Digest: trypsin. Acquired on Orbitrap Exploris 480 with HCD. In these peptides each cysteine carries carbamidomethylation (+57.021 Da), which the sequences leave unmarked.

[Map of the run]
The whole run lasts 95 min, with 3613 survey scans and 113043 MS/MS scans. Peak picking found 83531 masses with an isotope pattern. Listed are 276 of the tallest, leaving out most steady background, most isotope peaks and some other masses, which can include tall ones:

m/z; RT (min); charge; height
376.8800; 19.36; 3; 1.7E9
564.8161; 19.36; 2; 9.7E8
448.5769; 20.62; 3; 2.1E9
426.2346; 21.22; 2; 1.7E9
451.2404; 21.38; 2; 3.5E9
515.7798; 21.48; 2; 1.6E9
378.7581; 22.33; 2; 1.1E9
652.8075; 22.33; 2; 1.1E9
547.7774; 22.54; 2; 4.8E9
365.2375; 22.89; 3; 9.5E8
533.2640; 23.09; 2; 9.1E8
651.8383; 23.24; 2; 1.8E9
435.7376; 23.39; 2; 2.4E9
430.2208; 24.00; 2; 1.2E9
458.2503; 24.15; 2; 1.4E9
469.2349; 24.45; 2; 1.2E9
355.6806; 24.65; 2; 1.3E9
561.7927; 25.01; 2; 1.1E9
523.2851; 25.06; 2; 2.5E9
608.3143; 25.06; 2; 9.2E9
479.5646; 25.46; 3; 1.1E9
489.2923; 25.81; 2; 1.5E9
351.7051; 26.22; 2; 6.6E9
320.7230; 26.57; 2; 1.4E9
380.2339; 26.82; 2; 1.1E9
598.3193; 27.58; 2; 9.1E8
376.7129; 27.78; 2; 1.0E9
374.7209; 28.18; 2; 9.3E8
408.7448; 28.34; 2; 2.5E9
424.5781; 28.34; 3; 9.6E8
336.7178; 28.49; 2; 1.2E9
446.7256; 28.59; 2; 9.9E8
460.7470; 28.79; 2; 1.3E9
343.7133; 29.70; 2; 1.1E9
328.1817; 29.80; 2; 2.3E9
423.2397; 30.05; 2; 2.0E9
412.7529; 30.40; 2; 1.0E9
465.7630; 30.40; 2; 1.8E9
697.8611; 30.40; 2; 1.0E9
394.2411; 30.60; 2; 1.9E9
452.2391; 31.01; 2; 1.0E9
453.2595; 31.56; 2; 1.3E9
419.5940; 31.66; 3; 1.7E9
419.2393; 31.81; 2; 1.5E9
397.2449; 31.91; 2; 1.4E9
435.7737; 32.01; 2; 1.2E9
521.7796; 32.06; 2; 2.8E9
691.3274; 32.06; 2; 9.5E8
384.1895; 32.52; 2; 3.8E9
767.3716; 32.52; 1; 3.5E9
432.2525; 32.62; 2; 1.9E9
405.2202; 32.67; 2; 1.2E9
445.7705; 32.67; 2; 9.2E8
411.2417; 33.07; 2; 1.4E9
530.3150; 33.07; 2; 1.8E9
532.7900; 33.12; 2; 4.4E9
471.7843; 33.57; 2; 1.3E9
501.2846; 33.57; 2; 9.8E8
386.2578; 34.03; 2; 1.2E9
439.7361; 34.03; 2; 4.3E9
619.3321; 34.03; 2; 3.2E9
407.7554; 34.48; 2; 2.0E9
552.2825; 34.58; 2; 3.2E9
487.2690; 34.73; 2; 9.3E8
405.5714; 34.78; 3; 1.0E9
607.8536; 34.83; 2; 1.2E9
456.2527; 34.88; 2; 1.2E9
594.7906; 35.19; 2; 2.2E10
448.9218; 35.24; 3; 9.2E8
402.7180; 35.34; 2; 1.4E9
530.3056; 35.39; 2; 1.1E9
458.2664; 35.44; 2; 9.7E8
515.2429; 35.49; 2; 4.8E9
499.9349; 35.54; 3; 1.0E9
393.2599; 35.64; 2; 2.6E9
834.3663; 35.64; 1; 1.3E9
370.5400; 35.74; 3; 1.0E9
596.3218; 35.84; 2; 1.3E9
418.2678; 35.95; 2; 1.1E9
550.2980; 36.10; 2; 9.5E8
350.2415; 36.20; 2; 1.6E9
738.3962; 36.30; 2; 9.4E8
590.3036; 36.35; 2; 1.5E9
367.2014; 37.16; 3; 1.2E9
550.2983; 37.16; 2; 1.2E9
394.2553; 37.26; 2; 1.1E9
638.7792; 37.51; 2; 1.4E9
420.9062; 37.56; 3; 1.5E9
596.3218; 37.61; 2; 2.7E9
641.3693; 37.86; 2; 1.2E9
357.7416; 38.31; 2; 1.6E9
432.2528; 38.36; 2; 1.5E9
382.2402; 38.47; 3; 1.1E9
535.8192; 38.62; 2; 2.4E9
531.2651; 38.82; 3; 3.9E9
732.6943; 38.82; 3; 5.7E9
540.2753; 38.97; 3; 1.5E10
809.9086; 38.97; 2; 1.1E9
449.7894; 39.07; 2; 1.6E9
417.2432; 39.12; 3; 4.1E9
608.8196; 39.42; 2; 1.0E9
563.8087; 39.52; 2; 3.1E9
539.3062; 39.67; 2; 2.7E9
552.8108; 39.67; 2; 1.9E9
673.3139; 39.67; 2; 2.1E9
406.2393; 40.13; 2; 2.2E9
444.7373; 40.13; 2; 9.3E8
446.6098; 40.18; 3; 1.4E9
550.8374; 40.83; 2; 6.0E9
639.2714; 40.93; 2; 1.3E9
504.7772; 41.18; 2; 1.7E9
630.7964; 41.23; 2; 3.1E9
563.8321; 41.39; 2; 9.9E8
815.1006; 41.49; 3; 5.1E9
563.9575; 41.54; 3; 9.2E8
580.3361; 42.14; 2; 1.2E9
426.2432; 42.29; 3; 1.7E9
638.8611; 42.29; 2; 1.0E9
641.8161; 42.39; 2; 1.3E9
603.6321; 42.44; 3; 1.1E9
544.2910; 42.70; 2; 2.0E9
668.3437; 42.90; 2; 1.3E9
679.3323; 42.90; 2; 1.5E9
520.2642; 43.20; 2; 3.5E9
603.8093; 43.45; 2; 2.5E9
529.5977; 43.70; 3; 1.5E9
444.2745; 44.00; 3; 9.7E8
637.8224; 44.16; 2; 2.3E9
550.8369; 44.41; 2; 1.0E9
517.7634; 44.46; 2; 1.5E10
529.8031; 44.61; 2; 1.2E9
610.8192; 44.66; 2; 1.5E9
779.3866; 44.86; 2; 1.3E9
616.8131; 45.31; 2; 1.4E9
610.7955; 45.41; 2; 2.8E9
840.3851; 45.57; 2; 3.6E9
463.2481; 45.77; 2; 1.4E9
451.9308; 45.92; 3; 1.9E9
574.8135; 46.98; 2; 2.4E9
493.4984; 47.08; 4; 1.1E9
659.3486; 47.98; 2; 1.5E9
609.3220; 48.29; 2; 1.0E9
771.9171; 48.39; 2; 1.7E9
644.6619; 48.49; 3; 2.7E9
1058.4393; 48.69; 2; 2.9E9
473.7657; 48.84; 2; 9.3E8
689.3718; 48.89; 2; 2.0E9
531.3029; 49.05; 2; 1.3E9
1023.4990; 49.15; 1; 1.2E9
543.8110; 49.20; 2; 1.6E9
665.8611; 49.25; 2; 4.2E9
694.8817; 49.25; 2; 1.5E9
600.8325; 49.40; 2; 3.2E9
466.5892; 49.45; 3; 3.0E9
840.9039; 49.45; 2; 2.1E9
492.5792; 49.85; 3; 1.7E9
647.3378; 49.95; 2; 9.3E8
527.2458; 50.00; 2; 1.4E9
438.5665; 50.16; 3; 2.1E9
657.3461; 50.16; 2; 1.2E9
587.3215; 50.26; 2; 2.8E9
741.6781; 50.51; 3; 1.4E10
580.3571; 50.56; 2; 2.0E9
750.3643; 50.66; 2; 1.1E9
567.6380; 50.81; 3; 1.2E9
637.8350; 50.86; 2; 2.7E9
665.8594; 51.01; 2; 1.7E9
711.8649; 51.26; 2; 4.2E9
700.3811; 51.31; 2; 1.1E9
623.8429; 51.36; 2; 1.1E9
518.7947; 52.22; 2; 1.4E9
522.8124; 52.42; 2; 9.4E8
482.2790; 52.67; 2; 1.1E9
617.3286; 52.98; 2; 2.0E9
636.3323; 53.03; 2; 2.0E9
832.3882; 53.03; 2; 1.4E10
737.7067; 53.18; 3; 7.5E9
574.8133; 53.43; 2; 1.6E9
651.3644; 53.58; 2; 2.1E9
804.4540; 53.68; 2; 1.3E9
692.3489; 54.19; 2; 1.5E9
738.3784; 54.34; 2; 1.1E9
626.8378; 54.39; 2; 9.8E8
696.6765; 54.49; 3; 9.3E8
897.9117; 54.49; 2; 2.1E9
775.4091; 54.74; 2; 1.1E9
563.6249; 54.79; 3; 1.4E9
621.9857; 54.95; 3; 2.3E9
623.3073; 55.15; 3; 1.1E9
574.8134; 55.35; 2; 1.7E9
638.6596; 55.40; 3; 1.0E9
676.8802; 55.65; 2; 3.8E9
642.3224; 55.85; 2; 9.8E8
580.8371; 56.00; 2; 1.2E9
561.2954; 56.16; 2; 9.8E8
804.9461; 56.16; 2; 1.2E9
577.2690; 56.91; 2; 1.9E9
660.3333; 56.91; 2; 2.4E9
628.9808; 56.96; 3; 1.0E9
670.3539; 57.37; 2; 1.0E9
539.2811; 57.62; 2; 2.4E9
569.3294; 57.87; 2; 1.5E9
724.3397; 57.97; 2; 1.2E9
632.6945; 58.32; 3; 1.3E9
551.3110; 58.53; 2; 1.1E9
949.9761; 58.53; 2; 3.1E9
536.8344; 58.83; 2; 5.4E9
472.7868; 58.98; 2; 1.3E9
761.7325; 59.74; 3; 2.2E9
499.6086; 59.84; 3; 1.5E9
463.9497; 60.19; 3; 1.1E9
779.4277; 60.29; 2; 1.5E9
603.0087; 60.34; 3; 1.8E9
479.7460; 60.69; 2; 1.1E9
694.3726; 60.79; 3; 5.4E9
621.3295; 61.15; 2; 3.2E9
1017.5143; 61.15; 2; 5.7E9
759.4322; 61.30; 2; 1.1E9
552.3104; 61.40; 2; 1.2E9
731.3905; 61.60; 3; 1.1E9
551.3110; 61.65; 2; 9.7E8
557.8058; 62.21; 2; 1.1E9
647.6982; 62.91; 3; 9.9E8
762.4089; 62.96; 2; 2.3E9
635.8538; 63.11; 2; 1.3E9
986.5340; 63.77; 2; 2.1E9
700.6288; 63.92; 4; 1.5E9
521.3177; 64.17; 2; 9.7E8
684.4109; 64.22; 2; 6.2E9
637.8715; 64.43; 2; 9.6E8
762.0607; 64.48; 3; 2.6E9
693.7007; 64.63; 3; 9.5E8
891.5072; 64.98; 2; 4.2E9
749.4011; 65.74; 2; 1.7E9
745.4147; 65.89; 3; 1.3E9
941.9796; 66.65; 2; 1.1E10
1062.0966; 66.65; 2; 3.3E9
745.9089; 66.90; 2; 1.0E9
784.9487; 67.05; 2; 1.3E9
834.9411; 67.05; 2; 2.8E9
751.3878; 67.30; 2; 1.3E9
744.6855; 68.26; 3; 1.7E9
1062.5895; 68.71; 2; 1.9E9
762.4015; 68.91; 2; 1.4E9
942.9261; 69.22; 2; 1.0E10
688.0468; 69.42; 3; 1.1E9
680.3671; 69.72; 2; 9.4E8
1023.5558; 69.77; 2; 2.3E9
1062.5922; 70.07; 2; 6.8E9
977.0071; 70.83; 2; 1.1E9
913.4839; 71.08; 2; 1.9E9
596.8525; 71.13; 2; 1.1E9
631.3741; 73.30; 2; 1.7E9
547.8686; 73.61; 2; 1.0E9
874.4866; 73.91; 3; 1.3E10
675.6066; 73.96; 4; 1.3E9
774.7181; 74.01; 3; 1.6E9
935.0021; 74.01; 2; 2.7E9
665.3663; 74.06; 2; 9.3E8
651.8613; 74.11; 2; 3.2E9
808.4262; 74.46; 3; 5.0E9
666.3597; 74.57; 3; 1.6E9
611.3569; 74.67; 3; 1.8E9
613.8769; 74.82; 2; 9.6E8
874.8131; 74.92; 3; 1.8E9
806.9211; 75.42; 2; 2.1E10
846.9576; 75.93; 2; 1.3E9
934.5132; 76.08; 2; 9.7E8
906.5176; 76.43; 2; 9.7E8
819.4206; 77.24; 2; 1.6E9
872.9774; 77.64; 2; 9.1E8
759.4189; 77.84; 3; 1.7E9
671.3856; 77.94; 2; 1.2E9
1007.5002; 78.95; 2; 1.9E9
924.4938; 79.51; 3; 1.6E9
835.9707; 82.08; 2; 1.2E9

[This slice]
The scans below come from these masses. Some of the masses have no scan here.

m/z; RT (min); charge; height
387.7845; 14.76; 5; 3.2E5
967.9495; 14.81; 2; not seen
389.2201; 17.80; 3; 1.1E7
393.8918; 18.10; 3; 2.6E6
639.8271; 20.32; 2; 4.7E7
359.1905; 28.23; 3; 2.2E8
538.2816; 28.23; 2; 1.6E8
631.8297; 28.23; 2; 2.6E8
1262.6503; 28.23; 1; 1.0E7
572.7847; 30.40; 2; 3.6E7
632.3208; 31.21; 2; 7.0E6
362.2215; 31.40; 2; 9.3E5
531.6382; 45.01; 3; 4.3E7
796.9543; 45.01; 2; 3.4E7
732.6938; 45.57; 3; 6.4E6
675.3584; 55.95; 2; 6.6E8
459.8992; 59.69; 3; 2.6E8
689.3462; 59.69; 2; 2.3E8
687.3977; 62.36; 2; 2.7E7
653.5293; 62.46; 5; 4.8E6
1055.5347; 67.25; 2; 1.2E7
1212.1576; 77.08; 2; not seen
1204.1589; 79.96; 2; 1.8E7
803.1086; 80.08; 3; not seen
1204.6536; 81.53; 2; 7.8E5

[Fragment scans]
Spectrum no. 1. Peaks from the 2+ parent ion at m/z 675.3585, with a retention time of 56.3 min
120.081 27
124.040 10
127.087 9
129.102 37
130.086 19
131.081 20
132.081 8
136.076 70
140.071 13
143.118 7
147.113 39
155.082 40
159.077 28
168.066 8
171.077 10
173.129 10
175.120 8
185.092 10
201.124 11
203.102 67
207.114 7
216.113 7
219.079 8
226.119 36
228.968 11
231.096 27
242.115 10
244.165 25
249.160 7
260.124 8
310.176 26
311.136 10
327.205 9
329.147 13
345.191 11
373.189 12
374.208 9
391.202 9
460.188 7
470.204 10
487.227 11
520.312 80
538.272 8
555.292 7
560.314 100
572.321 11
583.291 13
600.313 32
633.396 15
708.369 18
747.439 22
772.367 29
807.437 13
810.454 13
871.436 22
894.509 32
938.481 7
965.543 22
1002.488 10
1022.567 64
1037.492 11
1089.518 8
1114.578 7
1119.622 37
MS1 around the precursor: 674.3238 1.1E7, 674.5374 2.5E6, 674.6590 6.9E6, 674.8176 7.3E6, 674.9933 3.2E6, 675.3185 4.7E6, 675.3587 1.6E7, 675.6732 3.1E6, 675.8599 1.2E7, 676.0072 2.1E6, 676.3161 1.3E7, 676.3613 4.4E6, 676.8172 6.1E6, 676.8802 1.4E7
Fragment ions:
- 120.081: immonium F
- 127.087: int(PG-28)
- 129.102: y1-18
- 130.086: y1-17
- 136.076: immonium Y
- 147.113: y1
- 155.082: int(PG)
- 203.102: a2
- 226.119: int(PGA)
- 231.096: b2
- 310.176: y2
- 373.189: int(PGAF)
- 374.208: int(PLY)
- 487.227: int(PGAFN)
- 520.312: y4
- 560.314: y10(2+)
- 600.313: int(PGAFNL)
- 633.396: y5
- 747.439: y6
- 894.509: y7
- 965.543: y8
- 1022.567: y9
- 1119.622: y10
Peptide call: TEPGAFNLPLYK
ID confidence: near certain, 99%

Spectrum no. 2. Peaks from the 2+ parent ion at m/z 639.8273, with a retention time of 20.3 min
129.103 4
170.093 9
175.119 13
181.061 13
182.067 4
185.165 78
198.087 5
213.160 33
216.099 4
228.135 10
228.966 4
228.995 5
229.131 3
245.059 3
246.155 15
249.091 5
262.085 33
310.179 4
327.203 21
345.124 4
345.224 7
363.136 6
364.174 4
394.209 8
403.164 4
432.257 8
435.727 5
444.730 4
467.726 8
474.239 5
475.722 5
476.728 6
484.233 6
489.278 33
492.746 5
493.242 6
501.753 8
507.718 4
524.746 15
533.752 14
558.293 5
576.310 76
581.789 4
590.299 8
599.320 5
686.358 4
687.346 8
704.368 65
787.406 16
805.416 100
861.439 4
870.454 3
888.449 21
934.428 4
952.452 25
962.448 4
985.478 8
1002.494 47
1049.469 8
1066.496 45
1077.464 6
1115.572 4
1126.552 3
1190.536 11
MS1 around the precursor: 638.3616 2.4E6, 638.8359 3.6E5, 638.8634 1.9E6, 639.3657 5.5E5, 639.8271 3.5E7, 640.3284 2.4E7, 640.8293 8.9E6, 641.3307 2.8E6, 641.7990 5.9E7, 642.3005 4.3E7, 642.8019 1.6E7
Fragment ions:
- 175.119: y1
- 185.165: a2
- 198.087: int(QS-18)
- 213.160: b2
- 216.099: int(QS)
- 228.135: int(LN)
- 229.131: y2-17
- 246.155: y2
- 249.091: int(M[+15.9949]T)
- 262.085: int(NM[+15.9949])
- 310.179: b3-17
- 327.203: b3
- 345.124: int(NM[+15.9949]T-18)
- 345.224: y3
- 363.136: int(NM[+15.9949]T)
- 394.209: y8-18(2+)
- 432.257: y4
- 444.730: y9-64(2+)
- 467.726: y9-18(2+)
- 474.239: b4
- 476.728: y9(2+)
- 489.278: y5
- 501.753: y10-64(2+)
- 524.746: y10-18(2+)
- 533.752: y10(2+)
- 558.293: y11-64(2+)
- 576.310: y6
- 590.299: y11(2+)
- 686.358: y7-18
- 687.346: y7-17
- 704.368: y7
- 787.406: y8-18
- 805.416: y8
- 888.449: y9-64
- 934.428: b9
- 952.452: y9
- 1002.494: y10-64
- 1049.469: y10-17
- 1066.496: y10
Peptide call: VLNM[+15.9949]TQSGSVAR
ID confidence: near certain, 99%

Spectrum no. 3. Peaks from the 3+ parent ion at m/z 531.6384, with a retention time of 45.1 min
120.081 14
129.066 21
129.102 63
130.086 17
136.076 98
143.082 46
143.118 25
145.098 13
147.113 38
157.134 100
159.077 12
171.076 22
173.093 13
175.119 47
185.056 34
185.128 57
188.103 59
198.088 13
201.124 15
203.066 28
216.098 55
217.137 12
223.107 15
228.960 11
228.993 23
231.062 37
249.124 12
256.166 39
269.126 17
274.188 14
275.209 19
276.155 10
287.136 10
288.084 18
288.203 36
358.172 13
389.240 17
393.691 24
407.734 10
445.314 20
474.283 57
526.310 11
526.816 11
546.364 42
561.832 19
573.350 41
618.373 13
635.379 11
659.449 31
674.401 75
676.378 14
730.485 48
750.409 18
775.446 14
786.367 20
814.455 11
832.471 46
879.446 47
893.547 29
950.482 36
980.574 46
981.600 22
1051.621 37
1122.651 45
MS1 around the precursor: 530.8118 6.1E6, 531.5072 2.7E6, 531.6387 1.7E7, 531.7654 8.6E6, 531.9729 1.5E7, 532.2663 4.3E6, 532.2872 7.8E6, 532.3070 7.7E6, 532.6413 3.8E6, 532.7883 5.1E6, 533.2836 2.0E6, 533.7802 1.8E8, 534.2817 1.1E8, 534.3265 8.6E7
Fragment ions:
- 129.102: y1-18
- 130.086: y1-17
- 136.076: immonium Y
- 147.113: y1
- 188.103: a2
- 198.088: b2-18
- 216.098: b2
- 256.166: int(AAI)
- 269.126: b3-18
- 275.209: y2
- 287.136: b3
- 358.172: b4
- 445.314: y4
- 526.310: y10(2+)
- 526.816: y10(2+) 13C
- 546.364: y5
- 561.832: y11(2+)
- 618.373: y12(2+)
- 659.449: y6
- 730.485: y7
- 893.547: y8
- 980.574: y9
- 1051.621: y10
- 1122.651: y11
Peptide call: NTAAIAASYALTGLKK
ID confidence: near certain, 99%
Probably co-isolated: DDGTTVWIR [z=2] - y1 175.119, b2 231.062, b3 288.084, y2 288.203, y3 474.283, y4 573.350, y5 674.401, y6 775.446, y7 832.471

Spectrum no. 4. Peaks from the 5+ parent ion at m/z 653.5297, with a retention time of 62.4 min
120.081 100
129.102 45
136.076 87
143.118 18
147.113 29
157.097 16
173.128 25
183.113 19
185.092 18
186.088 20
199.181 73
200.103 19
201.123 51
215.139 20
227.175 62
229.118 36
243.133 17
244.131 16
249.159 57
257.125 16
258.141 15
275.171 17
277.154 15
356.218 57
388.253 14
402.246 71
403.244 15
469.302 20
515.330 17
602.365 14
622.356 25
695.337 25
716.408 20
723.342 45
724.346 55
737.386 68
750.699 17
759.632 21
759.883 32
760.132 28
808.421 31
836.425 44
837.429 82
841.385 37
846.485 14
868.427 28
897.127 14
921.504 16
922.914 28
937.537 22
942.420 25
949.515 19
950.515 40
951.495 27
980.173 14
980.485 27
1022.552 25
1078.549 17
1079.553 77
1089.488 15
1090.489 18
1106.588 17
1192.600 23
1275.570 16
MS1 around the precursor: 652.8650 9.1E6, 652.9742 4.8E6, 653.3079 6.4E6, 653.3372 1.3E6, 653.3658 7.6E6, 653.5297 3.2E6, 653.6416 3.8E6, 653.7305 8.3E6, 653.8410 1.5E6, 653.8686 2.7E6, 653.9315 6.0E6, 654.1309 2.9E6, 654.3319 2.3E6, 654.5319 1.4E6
Fragment ions: nothing assigned
Peptide call: none found

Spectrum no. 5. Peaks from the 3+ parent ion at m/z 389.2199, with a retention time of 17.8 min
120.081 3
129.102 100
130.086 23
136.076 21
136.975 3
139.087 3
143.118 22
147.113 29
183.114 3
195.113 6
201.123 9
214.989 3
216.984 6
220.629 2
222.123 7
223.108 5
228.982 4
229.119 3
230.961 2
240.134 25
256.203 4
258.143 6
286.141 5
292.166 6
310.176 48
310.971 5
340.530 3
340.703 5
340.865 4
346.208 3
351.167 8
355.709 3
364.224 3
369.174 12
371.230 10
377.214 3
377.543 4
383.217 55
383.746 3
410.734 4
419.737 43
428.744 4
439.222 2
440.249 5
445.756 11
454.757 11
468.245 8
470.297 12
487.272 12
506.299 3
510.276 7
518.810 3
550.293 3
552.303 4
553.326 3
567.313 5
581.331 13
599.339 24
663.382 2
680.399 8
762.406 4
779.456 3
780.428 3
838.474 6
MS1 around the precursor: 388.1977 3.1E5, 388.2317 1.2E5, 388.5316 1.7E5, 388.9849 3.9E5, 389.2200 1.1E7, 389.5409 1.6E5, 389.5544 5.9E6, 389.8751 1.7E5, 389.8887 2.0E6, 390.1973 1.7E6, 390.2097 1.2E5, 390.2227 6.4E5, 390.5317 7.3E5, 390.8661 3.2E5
Fragment ions:
- 129.102: y1-18
- 130.086: y1-17
- 136.076: immonium Y
- 147.113: y1
- 240.134: b2-18
- 258.143: b2
- 292.166: y2-18
- 310.176: y2
- 369.174: b3-18
- 371.230: int(KEI)
- 383.217: parent-18(3+)
- 419.737: b7-18(2+)
- 428.744: b7(2+)
- 445.756: y7-18(2+)
- 454.757: y7(2+)
- 470.297: int(KEIV)
- 510.276: b8(2+)
- 779.456: y6
- 838.474: b7-18
Peptide call: KEEKEIVYK
ID confidence: toss-up, 40%
Runners-up: another sequence or form (toss-up, 60%)

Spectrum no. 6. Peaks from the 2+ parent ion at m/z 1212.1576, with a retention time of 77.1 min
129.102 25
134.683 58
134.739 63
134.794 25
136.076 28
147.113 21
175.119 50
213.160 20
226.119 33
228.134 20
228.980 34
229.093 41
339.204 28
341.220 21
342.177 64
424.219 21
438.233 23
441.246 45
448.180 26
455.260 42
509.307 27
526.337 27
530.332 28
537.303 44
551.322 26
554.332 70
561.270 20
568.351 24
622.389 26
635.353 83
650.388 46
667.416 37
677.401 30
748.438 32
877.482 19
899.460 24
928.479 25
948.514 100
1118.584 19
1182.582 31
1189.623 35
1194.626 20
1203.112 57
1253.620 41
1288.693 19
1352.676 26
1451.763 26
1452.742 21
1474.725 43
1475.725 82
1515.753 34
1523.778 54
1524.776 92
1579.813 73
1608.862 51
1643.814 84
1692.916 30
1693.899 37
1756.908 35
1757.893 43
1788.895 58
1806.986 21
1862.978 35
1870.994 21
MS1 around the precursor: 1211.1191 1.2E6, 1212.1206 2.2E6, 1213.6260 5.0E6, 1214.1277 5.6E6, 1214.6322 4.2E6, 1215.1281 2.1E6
Fragment ions:
- 129.102: y1-18
- 136.076: immonium Y
- 147.113: y1
- 213.160: b2
- 341.220: int(NLL)
- 342.177: int(NNL)
- 424.219: b4-17
- 441.246: b4
- 455.260: int(NNLL)
- 526.337: a5
- 530.332: y5
- 537.303: b5-17
- 554.332: b5
- 650.388: b6-17
- 667.416: b6
- 677.401: y6
- 748.438: y7
- 877.482: y8
- 948.514: y9
- 1118.584: y11-64
- 1182.582: y11
- 1189.623: y12-64
- 1253.620: y12
- 1288.693: y13-64
- 1352.676: y13
- 1451.763: y14-64
- 1515.753: y14
- 1579.813: y16-64
- 1643.814: y16
- 1756.908: y17
Peptide call: LVNNLLIGAYVASM[+15.9949]AEAFNLGVK
ID confidence: near certain, 99%

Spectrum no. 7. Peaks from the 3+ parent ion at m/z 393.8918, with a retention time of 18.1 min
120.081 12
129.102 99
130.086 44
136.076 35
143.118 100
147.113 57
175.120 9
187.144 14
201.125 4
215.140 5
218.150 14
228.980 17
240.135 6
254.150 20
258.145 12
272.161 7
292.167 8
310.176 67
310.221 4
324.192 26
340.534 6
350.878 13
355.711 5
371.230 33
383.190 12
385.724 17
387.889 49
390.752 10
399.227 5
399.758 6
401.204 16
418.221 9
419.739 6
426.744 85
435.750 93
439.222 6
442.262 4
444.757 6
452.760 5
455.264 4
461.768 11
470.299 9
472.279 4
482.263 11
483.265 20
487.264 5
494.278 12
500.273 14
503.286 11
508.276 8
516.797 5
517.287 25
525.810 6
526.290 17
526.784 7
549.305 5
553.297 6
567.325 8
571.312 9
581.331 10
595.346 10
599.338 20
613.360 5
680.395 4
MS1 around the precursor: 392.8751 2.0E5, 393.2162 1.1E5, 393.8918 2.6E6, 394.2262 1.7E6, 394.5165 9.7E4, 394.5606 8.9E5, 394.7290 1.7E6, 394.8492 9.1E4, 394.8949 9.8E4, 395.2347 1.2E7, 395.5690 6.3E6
Fragment ions:
- 129.102: y1-18
- 130.086: y1-17
- 136.076: immonium Y
- 147.113: y1
- 240.135: int(EK-18)
- 254.150: b2-18
- 258.145: int(EK)
- 272.161: b2
- 292.167: y2-18
- 310.176: y2
- 371.230: int(KEI)
- 383.190: b3-18
- 387.889: parent-18(3+)
- 401.204: b3
- 426.744: b7-18(2+)
- 435.750: b7(2+)
- 470.299: int(KEIV)
- 500.273: int(EKEI)
- 508.276: b8-18(2+)
- 517.287: b8(2+)
Peptide call: K[+14.0157]EEKEIVYK
ID confidence: toss-up, 50%
Runners-up: KEE[+14.0157]KEIVYK (long shot, 30%); KE[+14.0157]EKEIVYK (long shot, 5%); another sequence or form (long shot, 15%)

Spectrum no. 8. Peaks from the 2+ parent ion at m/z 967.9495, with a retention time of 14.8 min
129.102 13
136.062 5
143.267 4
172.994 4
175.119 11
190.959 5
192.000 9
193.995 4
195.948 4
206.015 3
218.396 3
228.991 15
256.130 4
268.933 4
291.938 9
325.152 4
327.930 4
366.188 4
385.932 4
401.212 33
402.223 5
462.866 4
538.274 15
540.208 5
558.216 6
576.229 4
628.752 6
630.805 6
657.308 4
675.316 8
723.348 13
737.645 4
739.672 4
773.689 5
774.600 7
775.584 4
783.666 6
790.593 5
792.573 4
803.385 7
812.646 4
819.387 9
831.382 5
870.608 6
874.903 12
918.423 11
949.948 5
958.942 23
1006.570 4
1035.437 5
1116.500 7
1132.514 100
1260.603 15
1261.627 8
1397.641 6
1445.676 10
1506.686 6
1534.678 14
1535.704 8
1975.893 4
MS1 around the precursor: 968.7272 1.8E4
Fragment ions:
- 175.119: y1
- 256.130: b3-18
- 401.212: y3
- 538.274: y4
- 630.805: y11(2+)
- 657.308: y12-18(2+)
- 723.348: y14(2+)
- 803.385: b9
- 819.387: y7
- 831.382: y16(2+)
- 874.903: y17(2+)
- 918.423: y18(2+)
- 958.942: parent-18(2+)
- 1116.500: b12
- 1132.514: y10
- 1260.603: y11
- 1397.641: b15
- 1445.676: y14
- 1506.686: a16
- 1534.678: b16
Peptide call: VSSSEGGAKPSEGSHHPER
ID confidence: near certain, 98%

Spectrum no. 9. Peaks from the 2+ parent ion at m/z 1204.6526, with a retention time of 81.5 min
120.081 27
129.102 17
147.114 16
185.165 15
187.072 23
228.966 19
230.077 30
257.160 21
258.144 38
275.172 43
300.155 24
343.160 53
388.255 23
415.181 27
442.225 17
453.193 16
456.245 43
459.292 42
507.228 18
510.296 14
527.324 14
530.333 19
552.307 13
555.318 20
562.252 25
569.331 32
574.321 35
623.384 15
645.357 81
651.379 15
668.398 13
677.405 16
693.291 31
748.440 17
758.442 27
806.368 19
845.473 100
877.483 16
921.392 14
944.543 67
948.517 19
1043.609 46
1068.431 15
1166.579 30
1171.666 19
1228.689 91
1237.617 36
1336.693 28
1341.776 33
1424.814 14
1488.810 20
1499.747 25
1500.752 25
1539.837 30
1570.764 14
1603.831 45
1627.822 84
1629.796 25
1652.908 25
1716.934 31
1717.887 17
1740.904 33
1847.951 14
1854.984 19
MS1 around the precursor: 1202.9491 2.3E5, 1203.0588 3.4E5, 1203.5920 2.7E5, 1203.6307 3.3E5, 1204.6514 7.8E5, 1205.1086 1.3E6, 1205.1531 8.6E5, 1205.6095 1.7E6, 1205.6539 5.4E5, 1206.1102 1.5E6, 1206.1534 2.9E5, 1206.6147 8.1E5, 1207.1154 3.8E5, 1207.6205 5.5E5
Against scan 6, the neutral mass is about 15.01 Da lighter. Recurring here: scan 6's y1, y5, y6, y7, y8 and y9.
Fragment ions:
- 120.081: immonium F
- 129.102: y1-18
- 147.114: y1
- 185.165: a2
- 258.144: int(VAS)
- 343.160: int(NN[+0.9840]L)
- 442.225: b4
- 456.245: int(NN[+0.9840]LL)
- 527.324: a5
- 530.333: y5
- 555.318: b5
- 651.379: b6-17
- 668.398: b6
- 677.405: y6
- 748.440: y7
- 877.483: y8
- 948.517: y9
- 1166.579: y11
- 1171.666: b11
- 1237.617: y12
- 1336.693: y13
- 1499.747: y14
- 1500.752: y14 13C
- 1570.764: y15
- 1627.822: y16
- 1740.904: y17
Peptide call: LVNN[+0.9840]LLIGAYVASMAEAFNLGVK
ID confidence: toss-up, 60%
Runners-up: LVN[+0.9840]NLLIGAYVASMAEAFNLGVK (long shot, 35%)

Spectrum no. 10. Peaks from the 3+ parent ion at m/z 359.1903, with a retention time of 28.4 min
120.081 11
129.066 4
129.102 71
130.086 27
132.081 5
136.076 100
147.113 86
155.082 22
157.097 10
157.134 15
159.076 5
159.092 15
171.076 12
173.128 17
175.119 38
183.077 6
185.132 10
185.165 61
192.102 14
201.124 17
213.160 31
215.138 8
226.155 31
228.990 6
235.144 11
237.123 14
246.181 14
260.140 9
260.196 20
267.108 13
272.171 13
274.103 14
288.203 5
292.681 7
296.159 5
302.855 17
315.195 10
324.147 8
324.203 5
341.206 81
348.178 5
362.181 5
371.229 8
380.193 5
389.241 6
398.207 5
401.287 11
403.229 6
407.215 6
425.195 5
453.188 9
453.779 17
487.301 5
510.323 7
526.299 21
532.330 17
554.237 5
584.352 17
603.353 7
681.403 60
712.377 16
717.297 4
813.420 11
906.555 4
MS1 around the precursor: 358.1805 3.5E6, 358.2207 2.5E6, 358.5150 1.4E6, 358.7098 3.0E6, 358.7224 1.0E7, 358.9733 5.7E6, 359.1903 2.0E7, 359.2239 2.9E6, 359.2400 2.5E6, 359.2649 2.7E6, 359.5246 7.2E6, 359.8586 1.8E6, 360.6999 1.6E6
Fragment ions:
- 129.102: y1-18
- 130.086: y1-17
- 136.076: immonium Y
- 147.113: y1
- 159.092: immonium W
- 235.144: a2
- 260.196: y2
- 348.178: y5-17(2+)
- 362.181: int(HEL-18)
- 371.229: y3-18
- 380.193: int(HEL)
- 389.241: y3
- 398.207: y6-18(2+)
- 407.215: y6(2+)
- 425.195: int(TWH)
- 453.188: int(WHE)
- 526.299: y4
- 554.237: int(TWHE)
- 712.377: y5
- 813.420: y6
Peptide call: VYTWHELK
ID confidence: near certain, 99%

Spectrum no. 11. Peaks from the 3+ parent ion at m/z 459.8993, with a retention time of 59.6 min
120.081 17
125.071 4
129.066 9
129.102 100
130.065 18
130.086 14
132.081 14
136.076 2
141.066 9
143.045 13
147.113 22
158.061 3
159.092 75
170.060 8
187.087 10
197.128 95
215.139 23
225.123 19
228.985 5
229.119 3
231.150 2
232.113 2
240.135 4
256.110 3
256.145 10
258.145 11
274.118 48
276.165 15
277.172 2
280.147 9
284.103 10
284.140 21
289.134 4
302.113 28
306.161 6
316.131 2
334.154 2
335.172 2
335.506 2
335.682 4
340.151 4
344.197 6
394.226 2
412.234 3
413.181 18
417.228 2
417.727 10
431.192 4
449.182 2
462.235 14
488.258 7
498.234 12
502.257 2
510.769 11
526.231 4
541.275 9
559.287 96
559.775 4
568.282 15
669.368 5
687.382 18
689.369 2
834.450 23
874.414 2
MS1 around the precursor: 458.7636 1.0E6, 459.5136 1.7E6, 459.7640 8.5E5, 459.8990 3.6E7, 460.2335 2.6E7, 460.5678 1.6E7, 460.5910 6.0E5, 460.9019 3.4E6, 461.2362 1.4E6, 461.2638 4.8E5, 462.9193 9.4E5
Fragment ions:
- 120.081: immonium F
- 129.102: y1-18
- 130.086: y1-17
- 147.113: y1
- 159.092: immonium W
- 215.139: a2
- 225.123: b2-18
- 229.119: int(LD)
- 256.145: int(PW-28)
- 258.145: y2-18
- 274.118: int(DW-28)
- 280.147: y4(2+)
- 284.140: int(PW)
- 302.113: int(DW)
- 306.161: int(WF-28)
- 316.131: int(WE)
- 334.154: int(WF)
- 335.682: y5-17(2+)
- 340.151: b3-18
- 344.197: y5(2+)
- 412.234: int(KPW)
- 413.181: int(PWE)
- 417.727: y6(2+)
- 449.182: int(DWF)
- 462.235: y3
- 502.257: y7-17(2+)
- 510.769: y7(2+)
- 526.231: b4-18
- 541.275: y4-18
- 559.287: y4
- 559.775: y8-17(2+)
- 568.282: y8(2+)
- 669.368: y5-18
- 687.382: y5
- 834.450: y6
Peptide call: ELDWFKPWEK
ID confidence: likely, 80%
Runners-up: EIDWFKPWEK (long shot, 20%)

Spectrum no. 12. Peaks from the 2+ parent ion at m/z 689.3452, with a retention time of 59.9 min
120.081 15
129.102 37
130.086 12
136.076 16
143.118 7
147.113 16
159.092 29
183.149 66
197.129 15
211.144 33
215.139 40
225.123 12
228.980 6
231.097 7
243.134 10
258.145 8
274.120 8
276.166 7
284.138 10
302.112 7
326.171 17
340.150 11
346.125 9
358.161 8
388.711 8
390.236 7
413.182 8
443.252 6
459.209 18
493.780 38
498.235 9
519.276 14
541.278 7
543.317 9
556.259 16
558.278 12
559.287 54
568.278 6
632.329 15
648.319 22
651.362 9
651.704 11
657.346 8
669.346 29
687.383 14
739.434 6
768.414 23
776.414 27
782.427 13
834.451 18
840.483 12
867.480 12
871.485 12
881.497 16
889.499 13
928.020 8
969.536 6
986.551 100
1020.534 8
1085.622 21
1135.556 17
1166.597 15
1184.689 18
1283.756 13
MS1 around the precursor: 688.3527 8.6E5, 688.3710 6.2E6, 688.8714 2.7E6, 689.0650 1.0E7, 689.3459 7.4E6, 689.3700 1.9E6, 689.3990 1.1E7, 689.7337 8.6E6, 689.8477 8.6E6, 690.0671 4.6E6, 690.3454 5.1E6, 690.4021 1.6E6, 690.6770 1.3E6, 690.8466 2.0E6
Fragment ions:
- 120.081: immonium F
- 129.102: y1-18
- 130.086: y1-17
- 147.113: y1
- 159.092: immonium W
- 215.139: a2
- 225.123: b2-18
- 243.134: b2
- 258.145: y2-18
- 340.150: b3-18
- 358.161: b3
- 413.182: int(PWE)
- 541.278: y4-18
- 559.287: y4
- 568.278: y8(2+)
- 687.383: y5
- 834.451: y6
- 1020.534: y7
- 1135.556: y8
Peptide call: ELDWFKPWEK
ID confidence: likely, 80%
Runners-up: EIDWFKPWEK (long shot, 20%)

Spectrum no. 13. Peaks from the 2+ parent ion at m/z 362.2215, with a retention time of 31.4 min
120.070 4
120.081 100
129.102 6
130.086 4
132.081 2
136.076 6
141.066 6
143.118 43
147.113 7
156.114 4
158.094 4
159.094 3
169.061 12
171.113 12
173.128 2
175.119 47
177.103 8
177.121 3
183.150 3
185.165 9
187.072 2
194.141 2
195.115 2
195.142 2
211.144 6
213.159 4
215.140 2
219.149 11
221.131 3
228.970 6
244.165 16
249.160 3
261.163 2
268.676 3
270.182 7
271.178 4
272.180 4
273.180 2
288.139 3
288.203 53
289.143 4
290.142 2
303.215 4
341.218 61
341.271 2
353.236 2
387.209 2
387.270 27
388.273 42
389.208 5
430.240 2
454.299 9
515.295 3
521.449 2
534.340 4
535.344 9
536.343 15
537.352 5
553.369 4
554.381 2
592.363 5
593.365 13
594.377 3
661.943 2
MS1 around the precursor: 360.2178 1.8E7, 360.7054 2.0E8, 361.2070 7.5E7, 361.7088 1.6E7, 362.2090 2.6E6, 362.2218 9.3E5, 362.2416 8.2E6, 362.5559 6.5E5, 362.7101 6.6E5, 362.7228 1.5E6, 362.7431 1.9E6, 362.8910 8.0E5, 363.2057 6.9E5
Fragment ions: nothing assigned
Peptide call: no confident match

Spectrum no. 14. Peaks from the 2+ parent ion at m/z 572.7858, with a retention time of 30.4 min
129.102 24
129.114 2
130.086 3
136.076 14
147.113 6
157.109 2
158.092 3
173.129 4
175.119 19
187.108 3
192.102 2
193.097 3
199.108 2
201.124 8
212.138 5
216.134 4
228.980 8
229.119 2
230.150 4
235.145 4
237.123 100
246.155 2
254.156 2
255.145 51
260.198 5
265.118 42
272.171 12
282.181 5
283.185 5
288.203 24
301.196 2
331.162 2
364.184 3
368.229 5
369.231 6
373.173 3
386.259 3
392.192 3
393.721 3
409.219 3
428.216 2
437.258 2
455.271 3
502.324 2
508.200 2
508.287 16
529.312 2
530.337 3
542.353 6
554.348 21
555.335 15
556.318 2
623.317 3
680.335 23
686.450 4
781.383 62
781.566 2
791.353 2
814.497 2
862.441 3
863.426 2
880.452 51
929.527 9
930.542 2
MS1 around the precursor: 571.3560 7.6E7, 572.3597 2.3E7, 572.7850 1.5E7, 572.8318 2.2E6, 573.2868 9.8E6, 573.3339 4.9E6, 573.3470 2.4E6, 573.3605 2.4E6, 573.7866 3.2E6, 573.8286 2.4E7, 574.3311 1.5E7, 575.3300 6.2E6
Fragment ions:
- 129.114: immonium R
- 136.076: immonium Y
- 157.109: y1-18
- 158.092: y1-17
- 173.129: int(VT-28)
- 175.119: y1
- 201.124: int(VT)
- 237.123: a2
- 246.155: y2
- 265.118: b2
- 364.184: b3
- 373.173: int(VTGD)
- 392.192: y3-17
- 409.219: y3
- 508.287: y4
- 623.317: y5
- 680.335: y6
- 781.383: y7
- 862.441: y8-18
- 863.426: y8-17
- 880.452: y8
Peptide call: TYVTGDVYAR
ID confidence: near certain, 99%

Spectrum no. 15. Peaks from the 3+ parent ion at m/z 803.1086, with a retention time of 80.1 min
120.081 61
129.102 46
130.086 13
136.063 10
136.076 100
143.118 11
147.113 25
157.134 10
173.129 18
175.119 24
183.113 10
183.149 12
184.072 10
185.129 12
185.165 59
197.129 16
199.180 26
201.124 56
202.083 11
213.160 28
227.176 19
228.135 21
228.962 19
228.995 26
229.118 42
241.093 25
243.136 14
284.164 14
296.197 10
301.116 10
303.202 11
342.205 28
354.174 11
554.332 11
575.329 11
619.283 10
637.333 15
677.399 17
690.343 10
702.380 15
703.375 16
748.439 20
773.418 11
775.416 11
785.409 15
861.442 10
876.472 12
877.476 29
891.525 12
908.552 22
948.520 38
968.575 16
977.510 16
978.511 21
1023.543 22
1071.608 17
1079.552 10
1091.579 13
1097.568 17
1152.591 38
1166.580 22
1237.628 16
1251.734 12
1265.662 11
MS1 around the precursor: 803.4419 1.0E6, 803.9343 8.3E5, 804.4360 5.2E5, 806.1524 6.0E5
Relative to scan 6, the neutral mass is about 16.00 Da lighter. The peaks in common include that scan's b2, b5, y1, y6, y7, y8 and y9. Shifted by that mass: scan 6's y11 to 1166.580, y12 to 1237.628.
Fragment ions:
- 120.081: immonium F
- 129.102: y1-18
- 130.086: y1-17
- 136.076: immonium Y
- 147.113: y1
- 185.165: a2
- 213.160: b2
- 303.202: y3
- 554.332: b5
- 677.399: y6
- 748.439: y7
- 877.476: y8
- 891.525: b9-17
- 908.552: b9
- 948.520: y9
- 1071.608: b10
- 1079.552: y10
- 1166.580: y11
- 1237.628: y12
Peptide call: LVNNLLIGAYVASMAEAFNLGVK
ID confidence: near certain, 99%

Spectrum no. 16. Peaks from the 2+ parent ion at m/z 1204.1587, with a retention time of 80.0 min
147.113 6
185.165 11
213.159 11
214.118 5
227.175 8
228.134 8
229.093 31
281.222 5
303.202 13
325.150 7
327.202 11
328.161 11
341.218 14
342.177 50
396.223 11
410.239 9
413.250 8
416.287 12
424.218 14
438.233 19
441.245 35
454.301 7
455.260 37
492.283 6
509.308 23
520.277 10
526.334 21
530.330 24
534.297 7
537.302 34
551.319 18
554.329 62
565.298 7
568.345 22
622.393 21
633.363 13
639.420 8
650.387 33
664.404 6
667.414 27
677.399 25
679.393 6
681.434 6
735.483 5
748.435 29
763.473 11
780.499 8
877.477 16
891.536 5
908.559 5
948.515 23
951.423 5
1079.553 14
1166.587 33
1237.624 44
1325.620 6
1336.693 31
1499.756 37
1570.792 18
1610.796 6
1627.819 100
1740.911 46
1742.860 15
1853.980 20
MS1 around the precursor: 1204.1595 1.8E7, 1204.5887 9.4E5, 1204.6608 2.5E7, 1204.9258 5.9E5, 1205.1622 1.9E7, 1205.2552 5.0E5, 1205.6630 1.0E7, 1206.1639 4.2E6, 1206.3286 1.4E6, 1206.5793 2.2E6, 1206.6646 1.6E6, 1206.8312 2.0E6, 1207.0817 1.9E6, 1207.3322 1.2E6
The same neutral mass as scan 15, at another charge and at about the same time. Shared peaks include that scan's y3, y6, y7, y8, y9, y10, y11 and y12.
Fragment ions:
- 147.113: y1
- 185.165: a2
- 213.159: b2
- 214.118: int(VN)
- 227.175: int(LL)
- 228.134: int(NL)
- 229.093: int(NN)
- 303.202: y3
- 327.202: b3
- 328.161: int(VNN)
- 341.218: int(NLL)
- 342.177: int(NNL)
- 413.250: a4
- 416.287: y4
- 424.218: b4-17
- 441.245: b4
- 454.301: int(NLLI)
- 455.260: int(NNLL)
- 526.334: a5
- 530.330: y5
- 537.302: b5-17
- 554.329: b5
- 639.420: a6
- 650.387: b6-17
- 667.414: b6
- 677.399: y6
- 748.435: y7
- 763.473: b7-17
- 780.499: b7
- 877.477: y8
- 891.536: b9-17
- 908.559: b9
- 948.515: y9
- 1079.553: y10
- 1166.587: y11
- 1237.624: y12
- 1336.693: y13
- 1499.756: y14
- 1570.792: y15
- 1610.796: y16-17
- 1627.819: y16
- 1740.911: y17
- 1853.980: y18
Peptide call: LVNNLLIGAYVASMAEAFNLGVK
ID confidence: near certain, 99%

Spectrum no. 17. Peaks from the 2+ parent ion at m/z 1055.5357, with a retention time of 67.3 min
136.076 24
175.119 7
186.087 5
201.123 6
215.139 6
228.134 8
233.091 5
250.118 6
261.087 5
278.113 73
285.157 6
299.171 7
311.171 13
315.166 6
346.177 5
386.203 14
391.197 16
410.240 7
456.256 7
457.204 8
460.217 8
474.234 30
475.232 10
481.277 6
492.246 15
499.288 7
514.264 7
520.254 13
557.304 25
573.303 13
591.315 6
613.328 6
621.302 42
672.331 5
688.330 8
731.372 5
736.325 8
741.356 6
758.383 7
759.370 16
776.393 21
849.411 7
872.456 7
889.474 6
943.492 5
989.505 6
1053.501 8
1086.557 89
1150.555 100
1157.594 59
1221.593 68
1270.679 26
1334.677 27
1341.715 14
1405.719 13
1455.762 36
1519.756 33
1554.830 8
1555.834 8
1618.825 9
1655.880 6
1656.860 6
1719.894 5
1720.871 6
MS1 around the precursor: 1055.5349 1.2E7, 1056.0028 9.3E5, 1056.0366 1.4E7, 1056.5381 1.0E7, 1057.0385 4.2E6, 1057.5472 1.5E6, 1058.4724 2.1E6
Fragment ions:
- 136.076: immonium Y
- 175.119: y1
- 186.087: int(NA)
- 201.123: int(TV)
- 215.139: int(IT)
- 228.134: int(NI)
- 250.118: a2
- 261.087: b2-17
- 278.113: b2
- 285.157: int(VNA)
- 299.171: int(NAI)
- 315.166: int(TVN)
- 386.203: int(TVNA)
- 391.197: b3
- 456.256: y4-64
- 474.234: b4-18
- 492.246: b4
- 520.254: y4
- 557.304: y5-64
- 573.303: b5-18
- 591.315: b5
- 621.302: y5
- 672.331: y6-64
- 688.330: b6-17
- 736.325: y6
- 758.383: b7-18
- 759.370: b7-17
- 776.393: b7
- 849.411: y7
- 872.456: b8-17
- 889.474: b8
- 943.492: b9-17
- 989.505: y9-64
- 1053.501: y9
- 1086.557: y10-64
- 1150.555: y10
- 1157.594: y11-64
- 1221.593: y11
- 1270.679: y12-64
- 1334.677: y12
- 1341.715: y13-64
- 1405.719: y13
- 1455.762: y14-64
- 1519.756: y14
- 1554.830: y15-64
- 1555.834: y15-64 13C
- 1618.825: y15
- 1655.880: y16-64
Peptide call: YNITVNAIAPGFIDTPM[+15.9949]TR
ID confidence: near certain, 99%

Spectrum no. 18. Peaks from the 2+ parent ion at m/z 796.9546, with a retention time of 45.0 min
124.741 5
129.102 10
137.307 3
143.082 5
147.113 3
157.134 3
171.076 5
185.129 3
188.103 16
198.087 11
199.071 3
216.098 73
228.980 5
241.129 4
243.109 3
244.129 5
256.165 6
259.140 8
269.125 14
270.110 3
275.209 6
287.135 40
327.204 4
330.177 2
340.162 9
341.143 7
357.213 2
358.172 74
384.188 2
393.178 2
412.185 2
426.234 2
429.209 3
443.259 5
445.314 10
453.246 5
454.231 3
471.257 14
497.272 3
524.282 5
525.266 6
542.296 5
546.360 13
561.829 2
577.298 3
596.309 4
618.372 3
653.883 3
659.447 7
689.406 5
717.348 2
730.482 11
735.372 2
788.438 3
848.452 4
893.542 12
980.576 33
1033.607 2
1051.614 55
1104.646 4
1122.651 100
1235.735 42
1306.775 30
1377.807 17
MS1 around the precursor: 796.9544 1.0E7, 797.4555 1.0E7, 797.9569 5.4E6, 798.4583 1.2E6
The same neutral mass as scan 3, at another charge and at about the same time. The peaks in common include scan 3's y6, y7, y8, y9, y10, y11, y11(2+) and y12(2+).
Fragment ions:
- 129.102: y1-18
- 143.082: int(AA)
- 147.113: y1
- 157.134: int(AI-28)
- 185.129: int(AI)
- 188.103: a2
- 198.087: b2-18
- 199.071: b2-17
- 216.098: b2
- 244.129: int(TAA)
- 256.165: int(AAI)
- 259.140: a3
- 269.125: b3-18
- 270.110: b3-17
- 275.209: y2
- 287.135: b3
- 327.204: int(AAIA)
- 330.177: a4
- 340.162: b4-18
- 341.143: b4-17
- 357.213: int(TAAI)
- 358.172: b4
- 393.178: int(AASY)
- 443.259: a5
- 445.314: y4
- 453.246: b5-18
- 454.231: b5-17
- 471.257: b5
- 524.282: b6-18
- 525.266: b6-17
- 542.296: b6
- 546.360: y5
- 561.829: y11(2+)
- 596.309: b7-17
- 618.372: y12(2+)
- 659.447: y6
- 689.406: y14(2+)
- 730.482: y7
- 788.438: parent-17(2+)
- 893.542: y8
- 980.576: y9
- 1033.607: y10-18
- 1051.614: y10
- 1104.646: y11-18
- 1122.651: y11
- 1235.735: y12
- 1306.775: y13
- 1377.807: y14
Peptide call: NTAAIAASYALTGLKK
ID confidence: near certain, 99%

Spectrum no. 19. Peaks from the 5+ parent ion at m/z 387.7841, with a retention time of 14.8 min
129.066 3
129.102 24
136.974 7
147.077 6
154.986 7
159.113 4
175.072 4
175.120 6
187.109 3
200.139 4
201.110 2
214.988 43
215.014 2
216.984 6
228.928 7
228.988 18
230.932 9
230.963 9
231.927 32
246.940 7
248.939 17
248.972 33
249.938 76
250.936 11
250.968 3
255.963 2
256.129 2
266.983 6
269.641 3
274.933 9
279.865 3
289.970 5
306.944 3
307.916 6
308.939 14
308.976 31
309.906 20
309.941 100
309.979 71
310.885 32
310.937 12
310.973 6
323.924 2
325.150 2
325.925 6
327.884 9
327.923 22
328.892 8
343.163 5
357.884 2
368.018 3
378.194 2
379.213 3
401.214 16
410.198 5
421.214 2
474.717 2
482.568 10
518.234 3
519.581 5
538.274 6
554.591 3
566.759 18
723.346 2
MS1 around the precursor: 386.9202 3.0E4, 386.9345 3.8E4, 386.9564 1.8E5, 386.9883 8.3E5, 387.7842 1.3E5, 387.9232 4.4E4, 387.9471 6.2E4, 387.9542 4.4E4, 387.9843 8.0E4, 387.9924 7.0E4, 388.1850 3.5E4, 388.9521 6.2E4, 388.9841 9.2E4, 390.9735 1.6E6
The same neutral mass as scan 8, at another charge and at about the same time. The peaks in common include that scan's y1, y3, y4 and y14(2+).
Fragment ions:
- 159.113: a2
- 175.120: y1
- 187.109: b2
- 201.110: y3(2+)
- 256.129: b3-18
- 269.641: y4(2+)
- 343.163: b4-18
- 401.214: y3
- 410.198: y7(2+)
- 474.717: y8(2+)
- 482.568: y14(3+)
- 518.234: y9(2+)
- 538.274: y4
- 554.591: y16(3+)
- 566.759: y10(2+)
- 723.346: y14(2+)
Peptide call: VSSSEGGAKPSEGSHHPER
ID confidence: very likely, 90%

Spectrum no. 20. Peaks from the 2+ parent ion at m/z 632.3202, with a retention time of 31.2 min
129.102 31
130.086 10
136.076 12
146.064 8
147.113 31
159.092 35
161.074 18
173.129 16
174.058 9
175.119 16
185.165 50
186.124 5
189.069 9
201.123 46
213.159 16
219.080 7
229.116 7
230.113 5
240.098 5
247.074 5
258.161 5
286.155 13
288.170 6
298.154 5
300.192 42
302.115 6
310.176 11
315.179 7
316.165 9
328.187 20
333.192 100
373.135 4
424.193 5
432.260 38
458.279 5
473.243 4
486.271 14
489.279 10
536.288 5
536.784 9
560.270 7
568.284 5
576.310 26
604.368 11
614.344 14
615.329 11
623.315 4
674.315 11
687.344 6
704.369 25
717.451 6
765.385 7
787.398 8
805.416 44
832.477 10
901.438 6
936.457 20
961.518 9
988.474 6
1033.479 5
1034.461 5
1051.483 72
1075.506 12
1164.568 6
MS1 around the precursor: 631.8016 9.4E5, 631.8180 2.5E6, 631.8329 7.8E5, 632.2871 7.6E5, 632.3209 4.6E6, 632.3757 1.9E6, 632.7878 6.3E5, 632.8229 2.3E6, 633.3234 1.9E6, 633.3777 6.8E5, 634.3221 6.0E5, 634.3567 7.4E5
Relative to scan 2, this peptide measures about 15.01 Da lighter. Shared peaks include that scan's b2, y1, y4, y5, y6, y7 and y8. Shifted by that mass: scan 2's y10 to 1051.483.
Fragment ions:
- 175.119: y1
- 185.165: a2
- 201.123: int(LN[+0.9840]-28)
- 213.159: b2
- 219.080: int(N[+0.9840]M-28)
- 229.116: int(LN[+0.9840])
- 230.113: int(TQ)
- 247.074: int(N[+0.9840]M)
- 300.192: a3
- 310.176: b3-18
- 328.187: b3
- 432.260: y4
- 489.279: y5
- 560.270: b5
- 576.310: y6
- 623.315: parent-18(2+)
- 687.344: y7-17
- 704.369: y7
- 805.416: y8
- 936.457: y9
- 1033.479: y10-18
- 1034.461: y10-17
- 1051.483: y10
- 1164.568: y11
Peptide call: VLN[+0.9840]MTQSGSVAR
ID confidence: near certain, 99%

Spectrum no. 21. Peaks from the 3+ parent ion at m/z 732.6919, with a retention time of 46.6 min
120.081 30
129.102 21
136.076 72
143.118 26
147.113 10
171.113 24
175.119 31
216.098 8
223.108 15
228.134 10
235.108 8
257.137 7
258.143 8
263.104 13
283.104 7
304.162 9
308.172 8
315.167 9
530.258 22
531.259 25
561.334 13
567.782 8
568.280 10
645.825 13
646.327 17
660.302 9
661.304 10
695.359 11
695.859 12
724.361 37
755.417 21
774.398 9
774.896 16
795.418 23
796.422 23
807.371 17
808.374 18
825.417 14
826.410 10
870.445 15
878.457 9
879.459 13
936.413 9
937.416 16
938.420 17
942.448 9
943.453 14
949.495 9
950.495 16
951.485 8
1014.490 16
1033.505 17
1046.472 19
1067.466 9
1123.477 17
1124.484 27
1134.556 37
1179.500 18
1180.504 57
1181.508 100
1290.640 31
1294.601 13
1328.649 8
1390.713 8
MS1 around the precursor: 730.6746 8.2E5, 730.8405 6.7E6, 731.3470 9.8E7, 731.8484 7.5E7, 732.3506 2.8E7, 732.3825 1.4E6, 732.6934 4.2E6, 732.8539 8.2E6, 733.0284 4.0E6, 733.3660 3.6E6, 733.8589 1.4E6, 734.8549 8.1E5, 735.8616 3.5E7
Fragment ions: nothing assigned
Peptide call: not identified

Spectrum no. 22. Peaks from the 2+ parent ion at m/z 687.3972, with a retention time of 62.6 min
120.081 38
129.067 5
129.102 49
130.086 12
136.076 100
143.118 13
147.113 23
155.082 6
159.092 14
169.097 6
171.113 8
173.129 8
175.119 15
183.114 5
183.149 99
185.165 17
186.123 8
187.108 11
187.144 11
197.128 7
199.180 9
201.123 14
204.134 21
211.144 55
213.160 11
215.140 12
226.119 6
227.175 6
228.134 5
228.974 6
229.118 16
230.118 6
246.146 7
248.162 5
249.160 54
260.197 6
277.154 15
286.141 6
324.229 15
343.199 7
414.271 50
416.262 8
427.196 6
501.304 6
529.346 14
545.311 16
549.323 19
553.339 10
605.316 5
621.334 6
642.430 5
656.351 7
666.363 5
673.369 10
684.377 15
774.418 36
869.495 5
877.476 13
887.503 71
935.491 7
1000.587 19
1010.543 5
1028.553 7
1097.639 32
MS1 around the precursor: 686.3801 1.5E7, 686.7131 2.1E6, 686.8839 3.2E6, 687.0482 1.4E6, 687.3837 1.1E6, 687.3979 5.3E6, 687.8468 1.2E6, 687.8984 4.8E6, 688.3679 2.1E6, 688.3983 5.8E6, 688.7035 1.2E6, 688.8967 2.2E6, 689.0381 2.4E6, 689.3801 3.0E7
Fragment ions:
- 129.102: y1-18
- 130.086: y1-17
- 136.076: immonium Y
- 143.118: int(IG-28)
- 147.113: y1
- 171.113: int(IG)
- 183.149: int(PI-28)
- 186.123: y2-18
- 187.108: y2-17
- 187.144: int(LT-28)
- 197.128: int(LT-18)
- 199.180: int(IL-28)
- 204.134: y2
- 211.144: int(PI)
- 215.140: int(LT)
- 227.175: int(IL)
- 249.160: a2
- 277.154: b2
- 324.229: int(PIL)
- 343.199: int(LTQ)
- 414.271: y4
- 545.311: y5
- 549.323: y10(2+)
- 553.339: int(PILTQ)
- 673.369: y6
- 684.377: int(PILTQM)
- 774.418: y7
- 869.495: y8-18
- 887.503: y8
- 1000.587: y9
- 1097.639: y10
Peptide call: IYPILTQMPIGK
ID confidence: near certain, 99%

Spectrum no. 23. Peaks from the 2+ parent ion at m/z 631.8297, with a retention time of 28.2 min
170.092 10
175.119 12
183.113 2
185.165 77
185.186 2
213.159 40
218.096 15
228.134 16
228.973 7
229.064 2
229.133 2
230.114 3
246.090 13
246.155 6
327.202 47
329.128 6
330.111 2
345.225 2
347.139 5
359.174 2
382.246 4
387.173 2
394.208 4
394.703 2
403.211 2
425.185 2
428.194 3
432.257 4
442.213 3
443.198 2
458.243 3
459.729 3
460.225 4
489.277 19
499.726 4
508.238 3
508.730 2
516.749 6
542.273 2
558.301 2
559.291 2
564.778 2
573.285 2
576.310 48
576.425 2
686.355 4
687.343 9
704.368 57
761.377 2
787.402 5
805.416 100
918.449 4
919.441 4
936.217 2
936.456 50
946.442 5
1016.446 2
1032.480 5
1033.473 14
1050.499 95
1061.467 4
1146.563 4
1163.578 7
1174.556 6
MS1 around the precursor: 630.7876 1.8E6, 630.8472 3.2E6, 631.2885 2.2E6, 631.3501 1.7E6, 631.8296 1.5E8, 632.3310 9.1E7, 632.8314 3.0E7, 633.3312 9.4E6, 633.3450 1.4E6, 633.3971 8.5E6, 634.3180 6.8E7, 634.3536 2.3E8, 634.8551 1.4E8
Relative to scan 20, this peptide measures about 0.98 Da lighter. Recurring here: that scan's b2, y1, y4, y5, y6, y7, y8 and y9. Shifted by that mass: that scan's b3 to 327.202, b5 to 559.291, y10 to 1050.499, y11 to 1163.578.
Fragment ions:
- 175.119: y1
- 185.165: a2
- 213.159: b2
- 218.096: int(NM-28)
- 228.134: int(LN)
- 230.114: int(TQ)
- 246.090: int(NM)
- 246.155: y2
- 327.202: b3
- 329.128: int(NMT-18)
- 345.225: y3
- 347.139: int(NMT)
- 359.174: int(LNM)
- 394.208: y8-18(2+)
- 394.703: y8-17(2+)
- 403.211: y8(2+)
- 432.257: y4
- 458.243: b4
- 459.729: y9-18(2+)
- 460.225: int(LNMT)
- 489.277: y5
- 516.749: y10-18(2+)
- 558.301: y6-18
- 559.291: b5
- 573.285: y11-18(2+)
- 576.310: y6
- 686.355: y7-18
- 687.343: b6
- 704.368: y7
- 787.402: y8-18
- 805.416: y8
- 936.456: y9
- 1032.480: y10-18
- 1033.473: y10-17
- 1050.499: y10
- 1146.563: y11-17
- 1163.578: y11
Peptide call: VLNMTQSGSVAR
ID confidence: near certain, 99%

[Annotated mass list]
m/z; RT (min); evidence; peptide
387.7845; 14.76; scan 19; VSSSEGGAKPSEGSHHPER
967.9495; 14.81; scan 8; VSSSEGGAKPSEGSHHPER
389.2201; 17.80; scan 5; KEEKEIVYK (only a guess)
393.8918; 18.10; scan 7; K[+14.0157]EEKEIVYK (site uncertain)
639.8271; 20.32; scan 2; VLNM[+15.9949]TQSGSVAR
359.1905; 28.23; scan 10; VYTWHELK
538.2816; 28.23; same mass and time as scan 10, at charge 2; VYTWHELK
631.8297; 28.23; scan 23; VLNMTQSGSVAR
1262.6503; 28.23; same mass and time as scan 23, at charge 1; VLNMTQSGSVAR
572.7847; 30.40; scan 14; TYVTGDVYAR
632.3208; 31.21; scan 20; VLN[+0.9840]MTQSGSVAR
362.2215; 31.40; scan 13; unassigned
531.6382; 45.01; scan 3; NTAAIAASYALTGLKK
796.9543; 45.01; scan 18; NTAAIAASYALTGLKK
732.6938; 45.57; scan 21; unassigned
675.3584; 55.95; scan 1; TEPGAFNLPLYK
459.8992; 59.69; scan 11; ELDWFKPWEK (I or L uncertain)
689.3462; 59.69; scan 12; ELDWFKPWEK (I or L uncertain)
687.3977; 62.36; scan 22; IYPILTQMPIGK
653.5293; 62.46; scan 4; unassigned
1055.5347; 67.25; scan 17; YNITVNAIAPGFIDTPM[+15.9949]TR
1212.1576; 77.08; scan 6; LVNNLLIGAYVASM[+15.9949]AEAFNLGVK
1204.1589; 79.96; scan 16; LVNNLLIGAYVASMAEAFNLGVK
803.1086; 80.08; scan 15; LVNNLLIGAYVASMAEAFNLGVK
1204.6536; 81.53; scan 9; LVNN[+0.9840]LLIGAYVASMAEAFNLGVK (site uncertain)